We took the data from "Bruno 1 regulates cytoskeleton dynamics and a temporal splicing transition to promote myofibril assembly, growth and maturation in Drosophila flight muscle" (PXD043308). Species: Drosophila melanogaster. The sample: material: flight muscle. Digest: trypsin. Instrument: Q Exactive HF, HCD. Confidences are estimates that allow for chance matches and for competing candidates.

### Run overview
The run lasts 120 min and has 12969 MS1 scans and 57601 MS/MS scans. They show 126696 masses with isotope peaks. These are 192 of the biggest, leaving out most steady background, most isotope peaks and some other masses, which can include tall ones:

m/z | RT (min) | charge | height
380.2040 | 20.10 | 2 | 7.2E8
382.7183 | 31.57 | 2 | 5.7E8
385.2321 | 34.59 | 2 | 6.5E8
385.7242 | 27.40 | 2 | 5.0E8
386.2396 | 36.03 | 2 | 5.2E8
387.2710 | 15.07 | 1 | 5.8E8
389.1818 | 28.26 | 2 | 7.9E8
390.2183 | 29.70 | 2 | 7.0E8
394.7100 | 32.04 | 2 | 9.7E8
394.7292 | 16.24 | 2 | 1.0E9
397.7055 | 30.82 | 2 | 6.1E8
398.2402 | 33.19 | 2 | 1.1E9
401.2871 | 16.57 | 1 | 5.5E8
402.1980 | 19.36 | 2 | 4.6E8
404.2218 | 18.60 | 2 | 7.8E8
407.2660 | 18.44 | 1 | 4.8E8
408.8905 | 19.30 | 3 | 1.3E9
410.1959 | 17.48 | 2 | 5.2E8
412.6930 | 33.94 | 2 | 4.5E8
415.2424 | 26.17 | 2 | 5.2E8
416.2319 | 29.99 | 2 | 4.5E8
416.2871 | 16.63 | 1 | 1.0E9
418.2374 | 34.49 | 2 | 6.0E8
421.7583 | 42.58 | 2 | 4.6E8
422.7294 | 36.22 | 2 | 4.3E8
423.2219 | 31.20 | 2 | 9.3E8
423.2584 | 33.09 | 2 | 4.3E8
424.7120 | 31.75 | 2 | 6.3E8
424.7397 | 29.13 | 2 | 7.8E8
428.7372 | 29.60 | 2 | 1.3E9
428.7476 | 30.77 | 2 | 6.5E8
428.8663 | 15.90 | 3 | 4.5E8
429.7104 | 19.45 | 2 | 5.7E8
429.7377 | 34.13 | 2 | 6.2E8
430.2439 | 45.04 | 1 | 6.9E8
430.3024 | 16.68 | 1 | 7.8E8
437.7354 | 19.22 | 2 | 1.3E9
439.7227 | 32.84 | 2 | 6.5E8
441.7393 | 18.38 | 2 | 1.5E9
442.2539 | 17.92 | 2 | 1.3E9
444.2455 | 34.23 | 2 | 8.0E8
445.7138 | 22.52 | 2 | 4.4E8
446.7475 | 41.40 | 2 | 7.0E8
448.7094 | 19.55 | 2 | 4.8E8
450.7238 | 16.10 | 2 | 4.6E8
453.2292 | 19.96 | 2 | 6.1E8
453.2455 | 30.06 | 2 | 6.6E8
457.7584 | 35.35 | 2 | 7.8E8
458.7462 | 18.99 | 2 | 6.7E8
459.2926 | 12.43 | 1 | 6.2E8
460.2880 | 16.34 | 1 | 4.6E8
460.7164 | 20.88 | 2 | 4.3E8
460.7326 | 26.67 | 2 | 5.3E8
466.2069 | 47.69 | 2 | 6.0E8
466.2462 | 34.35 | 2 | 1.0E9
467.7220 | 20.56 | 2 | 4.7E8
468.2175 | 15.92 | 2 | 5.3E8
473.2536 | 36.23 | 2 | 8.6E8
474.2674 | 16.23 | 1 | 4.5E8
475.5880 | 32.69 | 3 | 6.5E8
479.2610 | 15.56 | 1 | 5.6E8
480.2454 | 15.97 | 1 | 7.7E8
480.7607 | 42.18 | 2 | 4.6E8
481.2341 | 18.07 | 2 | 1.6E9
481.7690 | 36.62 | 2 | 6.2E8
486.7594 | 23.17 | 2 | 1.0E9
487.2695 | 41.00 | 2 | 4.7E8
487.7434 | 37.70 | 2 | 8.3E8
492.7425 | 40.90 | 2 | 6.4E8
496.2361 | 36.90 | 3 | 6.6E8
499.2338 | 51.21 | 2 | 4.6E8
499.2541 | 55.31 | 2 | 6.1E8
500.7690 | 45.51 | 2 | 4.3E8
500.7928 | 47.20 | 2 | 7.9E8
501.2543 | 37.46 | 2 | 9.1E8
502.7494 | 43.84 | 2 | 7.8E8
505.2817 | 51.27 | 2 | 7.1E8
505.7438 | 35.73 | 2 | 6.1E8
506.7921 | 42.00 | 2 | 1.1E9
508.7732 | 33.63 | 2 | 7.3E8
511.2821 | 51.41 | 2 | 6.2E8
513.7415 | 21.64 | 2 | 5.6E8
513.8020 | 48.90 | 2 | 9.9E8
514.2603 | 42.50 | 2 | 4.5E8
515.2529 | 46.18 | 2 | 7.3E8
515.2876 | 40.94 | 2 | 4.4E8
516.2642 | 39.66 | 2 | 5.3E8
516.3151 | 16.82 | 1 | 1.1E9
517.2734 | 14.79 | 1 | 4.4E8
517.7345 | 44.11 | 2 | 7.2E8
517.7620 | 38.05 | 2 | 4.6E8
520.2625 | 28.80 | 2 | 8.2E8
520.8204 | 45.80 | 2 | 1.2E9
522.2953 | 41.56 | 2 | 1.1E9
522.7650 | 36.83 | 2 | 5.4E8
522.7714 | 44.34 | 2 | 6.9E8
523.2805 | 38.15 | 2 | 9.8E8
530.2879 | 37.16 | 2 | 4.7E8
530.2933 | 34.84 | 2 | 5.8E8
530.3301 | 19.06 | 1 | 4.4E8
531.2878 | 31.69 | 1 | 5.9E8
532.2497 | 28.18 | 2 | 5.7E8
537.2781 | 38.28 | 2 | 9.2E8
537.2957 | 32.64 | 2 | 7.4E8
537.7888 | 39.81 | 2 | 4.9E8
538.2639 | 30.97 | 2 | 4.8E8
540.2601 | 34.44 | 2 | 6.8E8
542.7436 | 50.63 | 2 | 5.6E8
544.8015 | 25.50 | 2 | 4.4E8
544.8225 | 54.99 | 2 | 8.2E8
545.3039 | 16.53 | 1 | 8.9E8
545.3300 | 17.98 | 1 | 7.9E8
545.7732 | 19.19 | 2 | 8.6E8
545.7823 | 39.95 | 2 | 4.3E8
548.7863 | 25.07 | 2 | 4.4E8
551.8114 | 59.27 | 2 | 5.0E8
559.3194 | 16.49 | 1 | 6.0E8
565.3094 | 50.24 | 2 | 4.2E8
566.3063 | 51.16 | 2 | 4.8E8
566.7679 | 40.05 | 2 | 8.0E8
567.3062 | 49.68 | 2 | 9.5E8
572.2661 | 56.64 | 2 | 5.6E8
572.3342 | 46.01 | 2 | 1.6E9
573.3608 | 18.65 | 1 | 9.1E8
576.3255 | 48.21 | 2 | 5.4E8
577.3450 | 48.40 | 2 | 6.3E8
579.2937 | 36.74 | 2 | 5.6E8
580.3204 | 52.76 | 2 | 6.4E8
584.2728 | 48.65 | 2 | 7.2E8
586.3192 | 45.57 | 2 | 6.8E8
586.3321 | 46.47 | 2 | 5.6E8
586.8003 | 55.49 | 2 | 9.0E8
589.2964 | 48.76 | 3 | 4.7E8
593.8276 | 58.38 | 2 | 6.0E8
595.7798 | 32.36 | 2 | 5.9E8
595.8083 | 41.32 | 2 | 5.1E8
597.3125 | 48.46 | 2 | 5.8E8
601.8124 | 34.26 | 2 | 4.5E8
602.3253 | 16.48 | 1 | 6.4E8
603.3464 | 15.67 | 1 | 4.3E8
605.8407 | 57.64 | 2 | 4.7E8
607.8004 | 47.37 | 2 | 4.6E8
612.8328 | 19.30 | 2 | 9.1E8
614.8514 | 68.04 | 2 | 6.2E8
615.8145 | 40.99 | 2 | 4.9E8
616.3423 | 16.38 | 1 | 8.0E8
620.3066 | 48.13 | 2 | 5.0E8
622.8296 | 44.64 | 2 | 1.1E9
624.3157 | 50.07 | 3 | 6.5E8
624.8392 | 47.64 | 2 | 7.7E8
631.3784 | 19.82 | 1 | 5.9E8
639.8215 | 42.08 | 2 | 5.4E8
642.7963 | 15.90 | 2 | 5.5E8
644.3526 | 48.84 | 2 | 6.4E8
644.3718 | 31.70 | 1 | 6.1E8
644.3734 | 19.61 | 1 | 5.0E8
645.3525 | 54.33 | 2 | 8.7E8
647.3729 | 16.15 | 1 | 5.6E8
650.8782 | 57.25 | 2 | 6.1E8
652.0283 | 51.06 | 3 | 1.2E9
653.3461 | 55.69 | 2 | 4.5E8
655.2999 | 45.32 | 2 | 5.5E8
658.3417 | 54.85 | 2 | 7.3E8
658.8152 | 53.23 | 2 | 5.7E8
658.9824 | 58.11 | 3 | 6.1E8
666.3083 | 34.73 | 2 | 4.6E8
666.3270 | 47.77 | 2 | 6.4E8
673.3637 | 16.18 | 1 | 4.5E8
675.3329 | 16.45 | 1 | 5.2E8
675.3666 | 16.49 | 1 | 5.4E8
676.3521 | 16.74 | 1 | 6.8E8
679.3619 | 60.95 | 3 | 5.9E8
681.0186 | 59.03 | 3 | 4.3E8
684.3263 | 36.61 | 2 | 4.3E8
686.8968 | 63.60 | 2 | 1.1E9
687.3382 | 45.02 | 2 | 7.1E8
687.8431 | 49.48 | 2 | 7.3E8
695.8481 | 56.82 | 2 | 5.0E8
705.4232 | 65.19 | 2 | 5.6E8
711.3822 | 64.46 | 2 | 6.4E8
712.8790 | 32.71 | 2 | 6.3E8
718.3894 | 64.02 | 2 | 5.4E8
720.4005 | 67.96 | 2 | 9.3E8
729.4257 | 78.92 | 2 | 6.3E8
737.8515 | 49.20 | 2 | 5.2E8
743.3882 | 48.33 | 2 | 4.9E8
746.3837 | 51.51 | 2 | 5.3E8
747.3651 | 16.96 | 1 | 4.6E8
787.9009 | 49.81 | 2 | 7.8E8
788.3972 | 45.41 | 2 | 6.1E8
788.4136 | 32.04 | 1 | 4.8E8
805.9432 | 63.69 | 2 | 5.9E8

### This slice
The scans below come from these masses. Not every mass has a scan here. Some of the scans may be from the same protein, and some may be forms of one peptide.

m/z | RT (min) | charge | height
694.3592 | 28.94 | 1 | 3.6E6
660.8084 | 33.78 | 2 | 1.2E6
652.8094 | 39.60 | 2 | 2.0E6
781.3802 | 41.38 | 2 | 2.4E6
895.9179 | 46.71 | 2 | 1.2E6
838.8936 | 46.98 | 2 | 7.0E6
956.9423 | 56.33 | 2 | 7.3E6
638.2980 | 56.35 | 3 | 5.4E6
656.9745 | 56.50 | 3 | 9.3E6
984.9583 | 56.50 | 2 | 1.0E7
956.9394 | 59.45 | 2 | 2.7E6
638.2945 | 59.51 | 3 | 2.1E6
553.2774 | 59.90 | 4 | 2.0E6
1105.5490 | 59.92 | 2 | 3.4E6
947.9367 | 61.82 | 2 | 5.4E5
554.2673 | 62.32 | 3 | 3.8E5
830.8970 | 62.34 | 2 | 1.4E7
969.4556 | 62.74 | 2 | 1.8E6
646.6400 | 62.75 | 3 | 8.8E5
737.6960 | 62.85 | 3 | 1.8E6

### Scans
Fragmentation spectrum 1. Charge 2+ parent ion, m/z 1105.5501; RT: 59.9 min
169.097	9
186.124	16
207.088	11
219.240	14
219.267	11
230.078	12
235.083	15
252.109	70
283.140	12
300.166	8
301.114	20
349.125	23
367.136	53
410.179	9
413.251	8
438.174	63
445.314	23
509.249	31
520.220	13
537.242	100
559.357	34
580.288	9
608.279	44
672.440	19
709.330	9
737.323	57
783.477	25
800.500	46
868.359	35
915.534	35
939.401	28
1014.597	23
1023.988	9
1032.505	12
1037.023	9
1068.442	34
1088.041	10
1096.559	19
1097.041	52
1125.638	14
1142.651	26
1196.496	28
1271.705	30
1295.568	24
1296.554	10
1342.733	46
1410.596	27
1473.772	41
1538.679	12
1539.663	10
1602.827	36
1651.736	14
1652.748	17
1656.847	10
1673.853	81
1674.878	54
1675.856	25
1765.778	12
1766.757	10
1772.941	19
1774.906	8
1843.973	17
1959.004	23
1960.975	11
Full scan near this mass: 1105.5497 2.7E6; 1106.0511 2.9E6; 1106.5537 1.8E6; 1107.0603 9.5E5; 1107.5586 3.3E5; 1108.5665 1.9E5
Identified fragments:
y3: 445.314
y4: 559.357
y5: 672.440
y6: 800.500
y7: 915.534
y8: 1014.597
y9: 1142.651
y10: 1271.705
y11: 1342.733
y12: 1473.772
y13: 1602.827
y14: 1673.853
y15: 1772.941
y16: 1843.973
y17: 1959.004
y18²⁺: 1037.023
b2: 252.109
b3: 367.136
b4: 438.174
b5: 537.242
b6: 608.279
b7: 737.323
b8: 868.359
b9: 939.401
b10: 1068.442
b11: 1196.496
b12: 1295.568
b13: 1410.596
b15: 1651.736
b16: 1765.778
b18²⁺: 1032.505
y6-NH3: 783.477
y9-NH3: 1125.638
b2-NH3: 235.083
b3-H2O: 349.125
b5-NH3: 520.220
b18-NH3²⁺: 1023.988
a4: 410.179
a5: 509.249
a6: 580.288
a7: 709.330
precursor-NH3²⁺: 1097.041
int(ND): 230.078
int(NK(+57.02)): 300.166
int(NDA): 301.114
int(LNK(+57.02)): 413.251
b15 iso1: 1652.748
What it could be:
1. HNDAVAEMAEQVDQLNK(+57.02)LK, 70%
2. HNDAVAEMAEQVDQLNKLK(+57.02), 5%
The site of the modification is ambiguous.

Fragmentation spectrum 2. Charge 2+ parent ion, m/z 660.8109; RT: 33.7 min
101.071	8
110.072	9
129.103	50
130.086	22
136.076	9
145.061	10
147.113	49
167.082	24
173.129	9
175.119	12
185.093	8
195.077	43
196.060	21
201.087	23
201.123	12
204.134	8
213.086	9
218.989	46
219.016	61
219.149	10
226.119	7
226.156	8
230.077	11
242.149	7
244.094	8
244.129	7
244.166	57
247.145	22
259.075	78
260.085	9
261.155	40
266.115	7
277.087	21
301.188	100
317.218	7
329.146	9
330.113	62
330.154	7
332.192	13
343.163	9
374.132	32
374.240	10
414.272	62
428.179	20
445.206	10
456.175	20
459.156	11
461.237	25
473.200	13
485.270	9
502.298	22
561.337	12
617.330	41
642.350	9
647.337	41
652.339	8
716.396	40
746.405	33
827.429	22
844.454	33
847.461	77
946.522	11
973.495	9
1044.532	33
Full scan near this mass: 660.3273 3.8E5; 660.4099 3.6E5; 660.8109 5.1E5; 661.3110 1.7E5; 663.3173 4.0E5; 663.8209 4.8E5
Identified fragments:
y1: 147.113
y2: 261.155
y3: 374.240
y4: 502.298
y5: 617.330
y6: 716.396
y7: 844.454
y8: 973.495
y9: 1044.532
b2: 277.087
y1-H2O: 129.103
y1-NH3: 130.086
y2-NH3: 244.129
y4-NH3: 485.270
y7-NH3: 827.429
b2-CH4SO: 213.086
b2-H2O: 259.075
b3-H2O: 330.113
b4-H2O: 459.156
int(AEQ): 329.146
int(QVD): 343.163
Imm-Q: 101.071
What it could be:
1. EM(+15.99)AEQVDQLNK, 99%

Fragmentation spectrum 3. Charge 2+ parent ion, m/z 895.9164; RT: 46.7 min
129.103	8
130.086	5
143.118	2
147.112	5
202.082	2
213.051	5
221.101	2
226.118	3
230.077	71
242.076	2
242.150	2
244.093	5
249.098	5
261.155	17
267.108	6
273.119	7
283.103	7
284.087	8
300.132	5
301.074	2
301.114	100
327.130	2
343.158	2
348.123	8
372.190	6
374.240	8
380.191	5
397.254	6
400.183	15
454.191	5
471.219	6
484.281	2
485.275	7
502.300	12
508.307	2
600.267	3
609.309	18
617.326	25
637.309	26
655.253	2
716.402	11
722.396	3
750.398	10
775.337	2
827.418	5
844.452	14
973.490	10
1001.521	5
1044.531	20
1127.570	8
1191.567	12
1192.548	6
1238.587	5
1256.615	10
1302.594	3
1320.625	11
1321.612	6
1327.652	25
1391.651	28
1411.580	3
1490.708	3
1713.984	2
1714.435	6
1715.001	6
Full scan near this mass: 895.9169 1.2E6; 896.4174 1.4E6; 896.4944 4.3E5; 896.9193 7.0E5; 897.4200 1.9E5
Compared with scan 2, this peptide measures about 470.21 Da heavier. The peaks in common include that scan's y2, y3, y4, y5, y6, y7, y8 and y9.
Identified fragments:
y1: 147.112
y2: 261.155
y3: 374.240
y4: 502.300
y5: 617.326
y6: 716.402
y7: 844.452
y8: 973.490
y9: 1044.531
y10: 1191.567
y11: 1320.625
y12: 1391.651
y13: 1490.708
b2: 230.077
b3: 301.114
b4: 400.183
b5: 471.219
b6: 600.267
y1-H2O: 129.103
y1-NH3: 130.086
y4-NH3: 485.275
y7-NH3: 827.418
y10-CH4SO: 1127.570
y11-CH4SO: 1256.615
y11-H2O: 1302.594
y12-CH4SO: 1327.652
b2-NH3: 213.051
b3-H2O: 283.103
b3-NH3: 284.087
b5-NH3: 454.191
a2: 202.082
a3: 273.119
a4: 372.190
int(QL): 242.150
int(DQ): 244.093
int(QVD): 343.158
int(AEM(+15.99)): 348.123
What it could be:
1. NDAVAEM(+15.99)AEQVDQLNK, 99%

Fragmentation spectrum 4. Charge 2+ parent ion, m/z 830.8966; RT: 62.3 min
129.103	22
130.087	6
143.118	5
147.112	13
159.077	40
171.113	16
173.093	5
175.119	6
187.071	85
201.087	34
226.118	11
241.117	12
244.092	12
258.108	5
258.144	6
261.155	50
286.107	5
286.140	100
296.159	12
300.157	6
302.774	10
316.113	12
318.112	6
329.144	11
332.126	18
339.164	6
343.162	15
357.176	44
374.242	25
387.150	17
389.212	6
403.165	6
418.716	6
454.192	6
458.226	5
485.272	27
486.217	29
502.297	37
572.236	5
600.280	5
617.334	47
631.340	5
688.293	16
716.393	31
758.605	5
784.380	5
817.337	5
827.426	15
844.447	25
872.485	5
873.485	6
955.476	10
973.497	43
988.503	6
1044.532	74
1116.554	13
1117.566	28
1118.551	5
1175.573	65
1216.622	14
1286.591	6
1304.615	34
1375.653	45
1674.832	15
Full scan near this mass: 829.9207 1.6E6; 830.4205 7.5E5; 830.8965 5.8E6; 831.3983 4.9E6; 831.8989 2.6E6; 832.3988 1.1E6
Compared with scan 3, the neutral mass is about 130.04 Da lighter. The peaks in common include scan 3's y1, y2, y3, y4, y6, y7, y8 and y9.
Identified fragments:
y1: 147.112
y2: 261.155
y3: 374.242
y4: 502.297
y6: 716.393
y7: 844.447
y8: 973.497
y9: 1044.532
y10: 1175.573
y11: 1304.615
y12: 1375.653
b2: 187.071
b3: 286.140
b4: 357.176
b5: 486.217
b7: 688.293
b8: 817.337
y1-H2O: 129.103
y1-NH3: 130.087
y4-NH3: 485.272
y7-NH3: 827.426
y8-H2O: 955.476
y11-H2O: 1286.591
b4-H2O: 339.164
a2: 159.077
a3: 258.144
a5: 458.226
int(AV-CO): 143.118
int(AV): 171.113
int(AE-CO): 173.093
int(AE): 201.087
int(DQ): 244.092
int(EQ): 258.108
int(VAE): 300.157
int(AEQ): 329.144
int(AEM): 332.126
int(QVD): 343.162
int(AEMA): 403.165
What it could be:
1. DAVAEMAEQVDQLNK, 99%

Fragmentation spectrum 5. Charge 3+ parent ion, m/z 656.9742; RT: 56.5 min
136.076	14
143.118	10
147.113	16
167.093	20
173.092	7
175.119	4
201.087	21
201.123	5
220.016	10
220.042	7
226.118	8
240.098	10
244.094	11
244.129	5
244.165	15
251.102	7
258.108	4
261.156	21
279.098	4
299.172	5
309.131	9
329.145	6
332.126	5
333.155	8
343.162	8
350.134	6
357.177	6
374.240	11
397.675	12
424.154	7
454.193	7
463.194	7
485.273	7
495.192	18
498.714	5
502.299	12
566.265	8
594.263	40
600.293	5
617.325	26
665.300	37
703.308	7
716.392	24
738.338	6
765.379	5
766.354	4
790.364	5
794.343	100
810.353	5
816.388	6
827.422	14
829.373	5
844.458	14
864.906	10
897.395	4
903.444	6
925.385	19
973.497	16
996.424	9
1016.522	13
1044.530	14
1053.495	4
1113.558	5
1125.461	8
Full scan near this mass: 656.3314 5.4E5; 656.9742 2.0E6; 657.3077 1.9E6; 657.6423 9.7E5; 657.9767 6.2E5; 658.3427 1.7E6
Compared with scan 4, the neutral mass is about 308.12 Da heavier. Shared peaks include that scan's y1, y2, y3, y4, y6, y7, y8 and y9. Moved by the same mass: that scan's b2 to 495.192 (b4 here), b3 to 594.263 (b5 here), b4 to 665.300 (b6 here), b5 to 794.343 (b7 here), b7 to 996.424 (b9 here).
Identified fragments:
y1: 147.113
y2: 261.156
y3: 374.240
y4: 502.299
y5: 617.325
y6: 716.392
y7: 844.458
y8: 973.497
y9: 1044.530
b2: 309.131
b3: 424.154
b4: 495.192
b5: 594.263
b6: 665.300
b6²⁺: 333.155
b7: 794.343
b7²⁺: 397.675
b8: 925.385
b8²⁺: 463.194
b9: 996.424
b9²⁺: 498.714
b10: 1125.461
y2-NH3: 244.129
y4-NH3: 485.273
y5-NH3: 600.293
y7-NH3: 827.422
b8-H2O²⁺: 454.193
a1: 167.093
a5: 566.265
int(AE-CO): 173.092
int(AE): 201.087
int(EQ-H2O): 240.098
int(DQ): 244.094
int(EQ): 258.108
int(AEQ): 329.145
int(AEM): 332.126
int(QVD): 343.162
int(EQV): 357.177
What it could be:
1. H(+57.02)NDAVAEMAEQVDQLNK, 60%
2. (+57.02)-HNDAVAEMAEQVDQLNK, 10%
The site of the modification is ambiguous.

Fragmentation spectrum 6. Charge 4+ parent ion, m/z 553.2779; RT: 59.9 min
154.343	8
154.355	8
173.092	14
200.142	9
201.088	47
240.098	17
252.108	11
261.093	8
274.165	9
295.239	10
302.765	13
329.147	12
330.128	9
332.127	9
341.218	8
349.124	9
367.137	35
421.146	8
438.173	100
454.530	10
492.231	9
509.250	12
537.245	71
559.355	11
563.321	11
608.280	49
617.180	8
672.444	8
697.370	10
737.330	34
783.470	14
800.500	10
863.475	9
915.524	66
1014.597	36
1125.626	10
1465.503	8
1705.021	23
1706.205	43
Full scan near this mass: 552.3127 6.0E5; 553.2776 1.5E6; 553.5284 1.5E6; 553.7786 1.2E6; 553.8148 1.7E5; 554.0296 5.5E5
Identified fragments:
y4: 559.355
y5: 672.444
y6: 800.500
y7: 915.524
y8: 1014.597
b2: 252.108
b3: 367.137
b4: 438.173
b5: 537.245
b6: 608.280
b7: 737.330
y6-NH3: 783.470
y9-NH3: 1125.626
y9-NH3²⁺: 563.321
b3-H2O: 349.124
b4-NH3: 421.146
a5: 509.250
int(AE-CO): 173.092
int(AE): 201.088
int(EM): 261.093
int(AEQ): 329.147
int(AEM): 332.127
What it could be:
1. HNDAVAEMAEQVDQLNK(+57.02)LK, 65%
2. HNDAVAEMAEQVDQLNKLK(+57.02), 5%
The site of the modification is ambiguous.

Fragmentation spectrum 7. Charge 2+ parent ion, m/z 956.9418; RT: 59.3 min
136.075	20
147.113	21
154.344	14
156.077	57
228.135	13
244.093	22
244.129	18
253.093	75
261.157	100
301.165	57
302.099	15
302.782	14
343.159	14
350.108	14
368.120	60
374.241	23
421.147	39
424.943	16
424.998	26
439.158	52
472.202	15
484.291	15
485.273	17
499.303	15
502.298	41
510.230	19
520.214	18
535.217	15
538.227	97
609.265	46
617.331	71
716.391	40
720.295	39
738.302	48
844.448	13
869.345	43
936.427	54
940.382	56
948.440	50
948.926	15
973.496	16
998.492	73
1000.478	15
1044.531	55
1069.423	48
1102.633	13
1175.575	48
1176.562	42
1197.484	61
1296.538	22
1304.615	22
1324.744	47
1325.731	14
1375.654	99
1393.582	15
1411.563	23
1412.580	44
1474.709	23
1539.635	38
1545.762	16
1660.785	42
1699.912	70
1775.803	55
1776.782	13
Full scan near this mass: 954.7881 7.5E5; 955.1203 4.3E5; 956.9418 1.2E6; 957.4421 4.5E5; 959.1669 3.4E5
Relative to scan 4, this peptide measures about 252.09 Da heavier. The peaks in common include that scan's y4, y6, y7, y8, y9, y10, y11 and y12. Moved by the same mass: scan 4's b2 to 439.158 (b4 here), b3 to 538.227 (b5 here), b4 to 609.265 (b6 here), b5 to 738.302 (b7 here), b7 to 940.382 (b9 here).
Identified fragments:
y1: 147.113
y2: 261.157
y3: 374.241
y4: 502.298
y5: 617.331
y6: 716.391
y7: 844.448
y8: 973.496
y9: 1044.531
y10: 1175.575
y11: 1304.615
y12: 1375.654
y13: 1474.709
y14: 1545.762
y15: 1660.785
y16: 1775.803
b2: 253.093
b3: 368.120
b4: 439.158
b5: 538.227
b6: 609.265
b7: 738.302
b8: 869.345
b9: 940.382
b10: 1069.423
b10²⁺: 535.217
b11: 1197.484
b12: 1296.538
b13: 1411.563
b14: 1539.635
y2-NH3: 244.129
y4-H2O: 484.291
y4-NH3: 485.273
b3-H2O: 350.108
b4-H2O: 421.147
b5-H2O: 520.214
b7-H2O: 720.295
b13-H2O: 1393.582
a5: 510.230
int(QV): 228.135
int(DQ): 244.093
int(N(+0.98)DA): 302.099
int(QVD): 343.159
int(EQVD): 472.202
What it could be:
1. HN(+0.98)DAVAEMAEQVDQLNK, 95%

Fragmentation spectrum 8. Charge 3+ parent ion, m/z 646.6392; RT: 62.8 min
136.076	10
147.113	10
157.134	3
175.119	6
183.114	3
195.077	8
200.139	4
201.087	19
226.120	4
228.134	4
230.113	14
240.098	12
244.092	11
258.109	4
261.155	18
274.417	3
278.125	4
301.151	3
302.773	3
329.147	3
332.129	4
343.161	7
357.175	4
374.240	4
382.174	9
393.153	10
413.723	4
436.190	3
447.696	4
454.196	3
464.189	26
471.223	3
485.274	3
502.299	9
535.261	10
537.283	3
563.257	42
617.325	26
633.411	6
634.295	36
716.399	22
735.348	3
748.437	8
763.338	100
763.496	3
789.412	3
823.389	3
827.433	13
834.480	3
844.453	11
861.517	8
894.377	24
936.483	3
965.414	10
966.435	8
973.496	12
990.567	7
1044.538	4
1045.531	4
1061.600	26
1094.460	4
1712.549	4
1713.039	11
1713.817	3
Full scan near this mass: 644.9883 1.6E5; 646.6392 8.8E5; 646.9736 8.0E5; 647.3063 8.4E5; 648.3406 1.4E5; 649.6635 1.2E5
Compared with scan 7, the neutral mass is about 25.03 Da heavier. Shared peaks include that scan's y2, y3, y4, y5, y6, y7, y8 and y9. Shifted by that mass: that scan's b2 to 278.125, b3 to 393.153, b4 to 464.189, b5 to 563.257, b6 to 634.295.
Identified fragments:
y1: 147.113
y2: 261.155
y3: 374.240
y4: 502.299
y5: 617.325
y6: 716.399
y7: 844.453
y8: 973.496
y9: 1044.538
b2: 278.125
b3: 393.153
b4: 464.189
b5: 563.257
b6: 634.295
b7: 763.338
b7²⁺: 382.174
b8: 894.377
b8²⁺: 447.696
b9: 965.414
b10: 1094.460
y4-NH3: 485.274
y7-NH3: 827.433
y7-H2O²⁺: 413.723
a5: 535.261
a7: 735.348
int(QV-CO): 200.139
int(AE): 201.087
int(QV): 228.134
int(EQ-CO): 230.113
int(EQ-H2O): 240.098
int(DQ): 244.092
int(EQ): 258.109
int(AEQ): 329.147
int(AEM): 332.129
int(QVD): 343.161
int(EQV): 357.175
int(QVDQ): 471.223
What it could be:
1. (+26.02)-HNDAVAEMAEQVDQLNK, 85%

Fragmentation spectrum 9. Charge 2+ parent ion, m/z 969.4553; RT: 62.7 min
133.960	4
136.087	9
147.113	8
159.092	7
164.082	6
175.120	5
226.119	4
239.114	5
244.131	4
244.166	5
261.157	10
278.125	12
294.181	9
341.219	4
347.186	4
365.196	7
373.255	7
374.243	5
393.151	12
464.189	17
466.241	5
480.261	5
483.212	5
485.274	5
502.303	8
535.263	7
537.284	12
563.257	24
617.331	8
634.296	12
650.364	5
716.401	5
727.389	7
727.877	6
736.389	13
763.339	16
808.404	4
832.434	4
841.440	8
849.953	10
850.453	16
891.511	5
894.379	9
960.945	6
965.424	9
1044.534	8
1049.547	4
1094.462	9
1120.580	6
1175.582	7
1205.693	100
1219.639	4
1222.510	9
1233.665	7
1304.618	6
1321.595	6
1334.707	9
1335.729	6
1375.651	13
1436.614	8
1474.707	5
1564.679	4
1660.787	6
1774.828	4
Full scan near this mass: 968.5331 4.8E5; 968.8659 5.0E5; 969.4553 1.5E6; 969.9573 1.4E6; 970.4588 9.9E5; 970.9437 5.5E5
Same neutral mass as scan 8, in a different charge state and at about the same time. Recurring here: scan 8's b10, y1, y2, y3, y4, y5, y6 and y9.
Identified fragments:
y1: 147.113
y2: 261.157
y3: 374.243
y4: 502.303
y5: 617.331
y6: 716.401
y9: 1044.534
y10: 1175.582
y11: 1304.618
y12: 1375.651
y13: 1474.707
y15: 1660.787
y16: 1774.828
b1: 164.082
b2: 278.125
b3: 393.151
b4: 464.189
b5: 563.257
b6: 634.296
b7: 763.339
b8: 894.379
b9: 965.424
b9²⁺: 483.212
b10: 1094.462
b11: 1222.510
b12: 1321.595
b13: 1436.614
b14: 1564.679
y2-NH3: 244.131
y4-NH3: 485.274
a1: 136.087
a5: 535.263
precursor-NH3²⁺: 960.945
What it could be:
1. (+26.02)-HNDAVAEMAEQVDQLNK, 80%

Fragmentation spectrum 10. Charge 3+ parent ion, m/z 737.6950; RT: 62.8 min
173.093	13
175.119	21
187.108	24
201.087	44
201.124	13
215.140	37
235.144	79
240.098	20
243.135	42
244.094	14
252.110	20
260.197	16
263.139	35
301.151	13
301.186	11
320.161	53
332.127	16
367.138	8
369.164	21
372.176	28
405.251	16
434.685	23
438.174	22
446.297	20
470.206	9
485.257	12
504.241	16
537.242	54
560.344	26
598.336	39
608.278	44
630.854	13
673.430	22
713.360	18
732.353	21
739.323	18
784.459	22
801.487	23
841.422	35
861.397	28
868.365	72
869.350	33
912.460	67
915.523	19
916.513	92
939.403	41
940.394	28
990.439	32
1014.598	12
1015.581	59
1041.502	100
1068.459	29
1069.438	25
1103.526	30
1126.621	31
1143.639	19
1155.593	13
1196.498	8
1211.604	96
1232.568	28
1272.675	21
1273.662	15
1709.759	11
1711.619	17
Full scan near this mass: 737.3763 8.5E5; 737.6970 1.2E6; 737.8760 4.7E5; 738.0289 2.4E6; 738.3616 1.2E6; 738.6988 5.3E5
Identified fragments:
y2: 260.197
y3: 446.297
y4: 560.344
y5: 673.430
y6: 801.487
y7: 916.513
y8: 1015.581
y9: 1143.639
y10: 1272.675
b2: 252.110
b3: 367.138
b4: 438.174
b5: 537.242
b6: 608.278
b7²⁺: 369.164
b8: 868.365
b8²⁺: 434.685
b9: 939.403
b9²⁺: 470.206
b11: 1196.498
y3-NH3²⁺: 215.140
y6-NH3: 784.459
y9-NH3: 1126.621
int(AEM): 332.127
What it could be:
1. HNDAVAEMAEQVDQLNK(+58.01)LK, 70%

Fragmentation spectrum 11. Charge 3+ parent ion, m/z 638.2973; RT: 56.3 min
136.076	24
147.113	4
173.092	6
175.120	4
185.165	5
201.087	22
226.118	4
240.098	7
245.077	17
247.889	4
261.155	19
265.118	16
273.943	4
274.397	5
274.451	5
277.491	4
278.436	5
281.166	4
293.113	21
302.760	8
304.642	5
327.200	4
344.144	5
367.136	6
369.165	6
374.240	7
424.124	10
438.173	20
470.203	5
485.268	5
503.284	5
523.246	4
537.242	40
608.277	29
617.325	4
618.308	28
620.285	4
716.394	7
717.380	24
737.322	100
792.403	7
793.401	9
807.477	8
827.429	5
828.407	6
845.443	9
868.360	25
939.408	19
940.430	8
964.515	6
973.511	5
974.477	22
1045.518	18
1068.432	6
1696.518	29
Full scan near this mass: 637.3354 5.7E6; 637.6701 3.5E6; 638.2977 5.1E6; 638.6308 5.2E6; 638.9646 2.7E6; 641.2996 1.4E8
Same neutral mass as scan 7, in a different charge state, but 3 min earlier. A modification may sit on another residue here, which would move the fragments between the two sites. Shared peaks include scan 7's y1, y2 and y3.
Identified fragments:
y1: 147.113
y2: 261.155
y3: 374.240
y4: 503.284
y5: 618.308
y6: 717.380
y7: 845.443
y8: 974.477
y9: 1045.518
b3: 367.136
b4: 438.173
b5: 537.242
b6: 608.277
b6²⁺: 304.642
b7: 737.322
b7²⁺: 369.165
b8: 868.360
b9: 939.408
b9²⁺: 470.203
b10: 1068.432
y4-H2O: 485.268
y7-H2O: 827.429
y7-NH3: 828.407
int(AE-CO): 173.092
int(AE): 201.087
int(DQ(+0.98)): 245.077
int(VDQ(+0.98)): 344.144
What it could be:
1. HNDAVAEMAEQVDQ(+0.98)LNK, 98%

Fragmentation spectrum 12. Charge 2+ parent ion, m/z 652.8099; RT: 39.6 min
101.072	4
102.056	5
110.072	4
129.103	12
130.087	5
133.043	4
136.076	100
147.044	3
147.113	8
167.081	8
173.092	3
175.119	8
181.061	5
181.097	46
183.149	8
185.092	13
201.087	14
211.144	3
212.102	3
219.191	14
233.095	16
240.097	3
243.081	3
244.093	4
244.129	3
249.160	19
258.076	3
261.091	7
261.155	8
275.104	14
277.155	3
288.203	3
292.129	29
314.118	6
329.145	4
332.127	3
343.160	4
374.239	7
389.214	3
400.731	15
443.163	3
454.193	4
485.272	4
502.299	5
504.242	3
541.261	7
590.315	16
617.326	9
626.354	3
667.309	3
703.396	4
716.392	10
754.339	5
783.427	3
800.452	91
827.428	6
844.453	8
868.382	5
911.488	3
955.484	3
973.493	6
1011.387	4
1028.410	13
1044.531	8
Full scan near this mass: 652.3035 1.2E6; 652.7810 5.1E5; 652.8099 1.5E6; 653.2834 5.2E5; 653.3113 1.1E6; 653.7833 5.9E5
Relative to scan 2, the neutral mass is about 16.00 Da lighter. Recurring here: scan 2's y2, y3, y4, y5, y6, y7, y8 and y9. Moved by the same mass: scan 2's b2 to 261.091.
Identified fragments:
y1: 147.113
y2: 261.155
y3: 374.239
y4: 502.299
y5: 617.326
y6: 716.392
y7: 844.453
y8: 973.493
y9: 1044.531
b2: 261.091
b3: 332.127
y1-H2O: 129.103
y1-NH3: 130.087
y2-NH3: 244.129
y4-NH3: 485.272
y7-NH3: 827.428
y8-H2O: 955.484
b2-H2O: 243.081
b3-H2O: 314.118
b4-H2O: 443.163
a1: 102.056
a2: 233.095
int(AEQ): 329.145
int(QVD): 343.160
Imm-Q: 101.072
What it could be:
1. EMAEQVDQLNK, 99%

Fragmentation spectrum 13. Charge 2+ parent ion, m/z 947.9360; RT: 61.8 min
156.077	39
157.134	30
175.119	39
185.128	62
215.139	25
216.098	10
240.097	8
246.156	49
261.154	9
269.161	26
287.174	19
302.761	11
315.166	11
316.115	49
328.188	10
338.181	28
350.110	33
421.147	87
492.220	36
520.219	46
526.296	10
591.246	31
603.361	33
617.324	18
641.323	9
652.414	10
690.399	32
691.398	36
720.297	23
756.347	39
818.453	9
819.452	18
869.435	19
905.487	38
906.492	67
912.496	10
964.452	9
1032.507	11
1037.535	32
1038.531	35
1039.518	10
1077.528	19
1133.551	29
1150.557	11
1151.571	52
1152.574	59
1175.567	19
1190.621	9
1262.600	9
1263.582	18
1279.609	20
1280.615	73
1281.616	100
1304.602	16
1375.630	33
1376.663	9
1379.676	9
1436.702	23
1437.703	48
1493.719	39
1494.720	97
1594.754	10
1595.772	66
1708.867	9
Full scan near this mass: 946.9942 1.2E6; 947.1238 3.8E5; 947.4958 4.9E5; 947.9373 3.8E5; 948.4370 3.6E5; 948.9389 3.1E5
Identified fragments:
y2: 261.154
y5: 617.324
y10: 1175.567
y11: 1304.602
y12: 1375.630
b3: 350.110
b4: 421.147
b5: 520.219
b6: 591.246
b7: 720.297
a5: 492.220
What it could be:
1. HN(-17.03)DAVAEMAEQVDQLNK, 40%

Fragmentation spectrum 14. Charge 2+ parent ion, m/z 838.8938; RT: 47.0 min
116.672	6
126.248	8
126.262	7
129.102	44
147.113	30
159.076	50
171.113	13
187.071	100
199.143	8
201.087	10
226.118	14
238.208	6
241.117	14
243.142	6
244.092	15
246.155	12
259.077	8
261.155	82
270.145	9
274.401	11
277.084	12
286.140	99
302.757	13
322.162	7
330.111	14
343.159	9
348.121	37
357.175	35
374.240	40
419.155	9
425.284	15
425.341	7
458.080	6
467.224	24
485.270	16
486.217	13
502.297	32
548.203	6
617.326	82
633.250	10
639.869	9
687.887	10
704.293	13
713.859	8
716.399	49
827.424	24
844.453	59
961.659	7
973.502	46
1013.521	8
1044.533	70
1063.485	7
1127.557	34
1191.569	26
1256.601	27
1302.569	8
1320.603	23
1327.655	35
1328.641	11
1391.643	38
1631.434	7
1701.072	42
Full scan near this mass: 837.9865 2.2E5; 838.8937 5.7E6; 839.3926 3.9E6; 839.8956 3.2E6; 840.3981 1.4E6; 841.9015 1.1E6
Relative to scan 4, this peptide measures about 15.99 Da heavier. Recurring here: scan 4's y1, y2, y3, y4, y6, y7, y8 and y9. Shifted by that mass: scan 4's b7 to 704.293, y10 to 1191.569, y11 to 1320.603, y12 to 1391.643.
Identified fragments:
y1: 147.113
y2: 261.155
y3: 374.240
y4: 502.297
y5: 617.326
y6: 716.399
y7: 844.453
y8: 973.502
y9: 1044.533
y10: 1191.569
y11: 1320.603
y12: 1391.643
b2: 187.071
b3: 286.140
b4: 357.175
b5: 486.217
b6: 633.250
b7: 704.293
y1-H2O: 129.102
y4-NH3: 485.270
y7-NH3: 827.424
y12-CH4SO: 1327.655
a2: 159.076
int(AV): 171.113
int(AE): 201.087
int(DQ): 244.092
int(EM(+15.99)): 277.084
int(AEM(+15.99)-H2O): 330.111
int(QVD): 343.159
int(AEM(+15.99)): 348.121
What it could be:
1. DAVAEM(+15.99)AEQVDQLNK, 99%

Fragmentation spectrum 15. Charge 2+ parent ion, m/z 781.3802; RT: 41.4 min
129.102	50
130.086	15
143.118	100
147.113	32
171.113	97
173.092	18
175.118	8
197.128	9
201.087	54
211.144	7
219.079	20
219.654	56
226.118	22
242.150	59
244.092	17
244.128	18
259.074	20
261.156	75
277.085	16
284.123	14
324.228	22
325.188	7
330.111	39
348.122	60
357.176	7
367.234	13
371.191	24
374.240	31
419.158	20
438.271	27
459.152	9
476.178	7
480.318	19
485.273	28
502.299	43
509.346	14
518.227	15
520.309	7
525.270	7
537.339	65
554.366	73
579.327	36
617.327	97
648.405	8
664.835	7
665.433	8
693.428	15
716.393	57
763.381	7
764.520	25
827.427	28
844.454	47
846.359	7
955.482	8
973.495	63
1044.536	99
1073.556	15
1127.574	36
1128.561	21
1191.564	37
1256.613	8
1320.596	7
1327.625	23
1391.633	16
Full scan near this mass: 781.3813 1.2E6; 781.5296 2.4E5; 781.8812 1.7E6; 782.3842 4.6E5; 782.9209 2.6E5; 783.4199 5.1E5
Against scan 14, this peptide measures about 115.03 Da lighter. The peaks in common include scan 14's y5, y6, y7, y8, y9, y10, y11 and y12. Moved by the same mass: scan 14's b3 to 171.113 (b2 here), b4 to 242.150 (b3 here), b5 to 371.191 (b4 here), b6 to 518.227 (b5 here).
Identified fragments:
y1: 147.113
y2: 261.156
y3: 374.240
y4: 502.299
y5: 617.327
y6: 716.393
y7: 844.454
y8: 973.495
y9: 1044.536
y10: 1191.564
y11: 1320.596
y12: 1391.633
b2: 171.113
b3: 242.150
b4: 371.191
b5: 518.227
b8: 846.359
y1-H2O: 129.102
y1-NH3: 130.086
y2-NH3: 244.128
y4-NH3: 485.273
y7-NH3: 827.427
y8-H2O: 955.482
y10-CH4SO: 1127.574
y11-CH4SO: 1256.613
b6-CH4SO: 525.270
a2: 143.118
int(AE-CO): 173.092
int(AE): 201.087
int(M(+15.99)A): 219.079
int(DQ): 244.092
int(EM(+15.99)-H2O): 259.074
int(EM(+15.99)): 277.085
int(AEM(+15.99)-H2O): 330.111
int(AEM(+15.99)): 348.122
int(EQV): 357.176
int(AEM(+15.99)A): 419.158
int(M(+15.99)AEQ): 476.178
What it could be:
1. AVAEM(+15.99)AEQVDQLNK, 99%

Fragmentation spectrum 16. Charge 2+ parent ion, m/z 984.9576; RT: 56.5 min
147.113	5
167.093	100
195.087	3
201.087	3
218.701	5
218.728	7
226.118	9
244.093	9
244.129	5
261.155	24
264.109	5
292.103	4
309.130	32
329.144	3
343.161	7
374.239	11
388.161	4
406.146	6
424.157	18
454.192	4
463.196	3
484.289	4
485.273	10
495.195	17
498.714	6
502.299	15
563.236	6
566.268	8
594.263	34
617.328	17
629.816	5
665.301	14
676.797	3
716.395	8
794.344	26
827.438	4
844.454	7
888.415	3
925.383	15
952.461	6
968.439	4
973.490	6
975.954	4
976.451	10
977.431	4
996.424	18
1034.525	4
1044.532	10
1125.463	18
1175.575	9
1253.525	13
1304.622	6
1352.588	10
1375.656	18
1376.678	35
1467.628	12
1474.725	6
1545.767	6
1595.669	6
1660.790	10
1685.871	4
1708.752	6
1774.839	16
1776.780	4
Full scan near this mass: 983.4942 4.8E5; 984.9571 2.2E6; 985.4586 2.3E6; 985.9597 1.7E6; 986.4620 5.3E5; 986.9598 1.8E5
Relative to scan 8, the neutral mass is about 31.00 Da heavier. Recurring here: scan 8's y2, y3, y4, y5, y6, y7, y8 and y9. Moved by the same mass: that scan's b2 to 309.130, b3 to 424.157, b4 to 495.195, b5 to 594.263, b6 to 665.301.
Identified fragments:
y1: 147.113
y2: 261.155
y3: 374.239
y4: 502.299
y5: 617.328
y6: 716.395
y7: 844.454
y8: 973.490
y9: 1044.532
y10: 1175.575
y11: 1304.622
y12: 1375.656
y13: 1474.725
y14: 1545.767
y15: 1660.790
y16: 1774.839
b2: 309.130
b3: 424.157
b4: 495.195
b5: 594.263
b6: 665.301
b7: 794.344
b8: 925.383
b8²⁺: 463.196
b9: 996.424
b9²⁺: 498.714
b10: 1125.463
b10²⁺: 563.236
b11: 1253.525
b12: 1352.588
b12²⁺: 676.797
b13: 1467.628
b14: 1595.669
b15: 1708.752
y2-NH3: 244.129
y4-H2O: 484.289
y4-NH3: 485.273
y7-NH3: 827.438
b2-NH3: 292.103
b3-H2O: 406.146
b8-H2O²⁺: 454.192
a1: 167.093
a5: 566.268
precursor-H2O²⁺: 975.954
precursor-NH3²⁺: 976.451
int(AE): 201.087
int(DQ): 244.093
int(AEQ): 329.144
int(QVD): 343.161
What it could be:
1. H(+57.02)NDAVAEMAEQVDQLNK, 85%

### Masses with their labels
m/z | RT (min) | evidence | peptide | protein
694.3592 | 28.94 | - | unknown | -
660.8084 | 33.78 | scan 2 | EM(+15.99)AEQVDQLNK | Mhc
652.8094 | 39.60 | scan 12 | EMAEQVDQLNK | Mhc
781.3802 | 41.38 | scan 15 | AVAEM(+15.99)AEQVDQLNK | Mhc
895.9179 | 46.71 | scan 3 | NDAVAEM(+15.99)AEQVDQLNK | Mhc
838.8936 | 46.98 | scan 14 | DAVAEM(+15.99)AEQVDQLNK | Mhc
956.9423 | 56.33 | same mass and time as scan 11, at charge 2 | HNDAVAEMAEQVDQ(+0.98)LNK | Mhc
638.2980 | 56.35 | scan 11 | HNDAVAEMAEQVDQ(+0.98)LNK | Mhc
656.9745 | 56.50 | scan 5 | H(+57.02)NDAVAEMAEQVDQLNK (uncertain) | Mhc, if the peptide is right
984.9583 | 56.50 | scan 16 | H(+57.02)NDAVAEMAEQVDQLNK | Mhc
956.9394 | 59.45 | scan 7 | HN(+0.98)DAVAEMAEQVDQLNK | Mhc
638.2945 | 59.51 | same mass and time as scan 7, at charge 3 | HN(+0.98)DAVAEMAEQVDQLNK | Mhc
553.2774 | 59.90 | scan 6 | HNDAVAEMAEQVDQLNK(+57.02)LK (uncertain) | Mhc, if the peptide is right
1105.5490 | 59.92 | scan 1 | HNDAVAEMAEQVDQLNK(+57.02)LK (uncertain) | Mhc, if the peptide is right
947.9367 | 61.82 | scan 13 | HN(-17.03)DAVAEMAEQVDQLNK (only a guess) | Mhc, if the peptide is right
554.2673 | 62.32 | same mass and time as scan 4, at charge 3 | DAVAEMAEQVDQLNK | Mhc
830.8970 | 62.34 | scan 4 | DAVAEMAEQVDQLNK | Mhc
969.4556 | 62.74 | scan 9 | (+26.02)-HNDAVAEMAEQVDQLNK (uncertain) | Mhc, if the peptide is right
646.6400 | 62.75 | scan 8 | (+26.02)-HNDAVAEMAEQVDQLNK | Mhc
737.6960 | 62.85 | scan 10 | HNDAVAEMAEQVDQLNK(+58.01)LK (uncertain) | Mhc, if the peptide is right

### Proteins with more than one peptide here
- Scans 2, 3, 4, 7, 8, 11, 12, 14, 15 and 16: 5 peptides of Myosin heavy chain, muscle (Mhc, P05661). These scans cover residues 1195-1211 of its 1962 residues. Scans 1, 5, 6, 9, 10 and 13 may belong here too.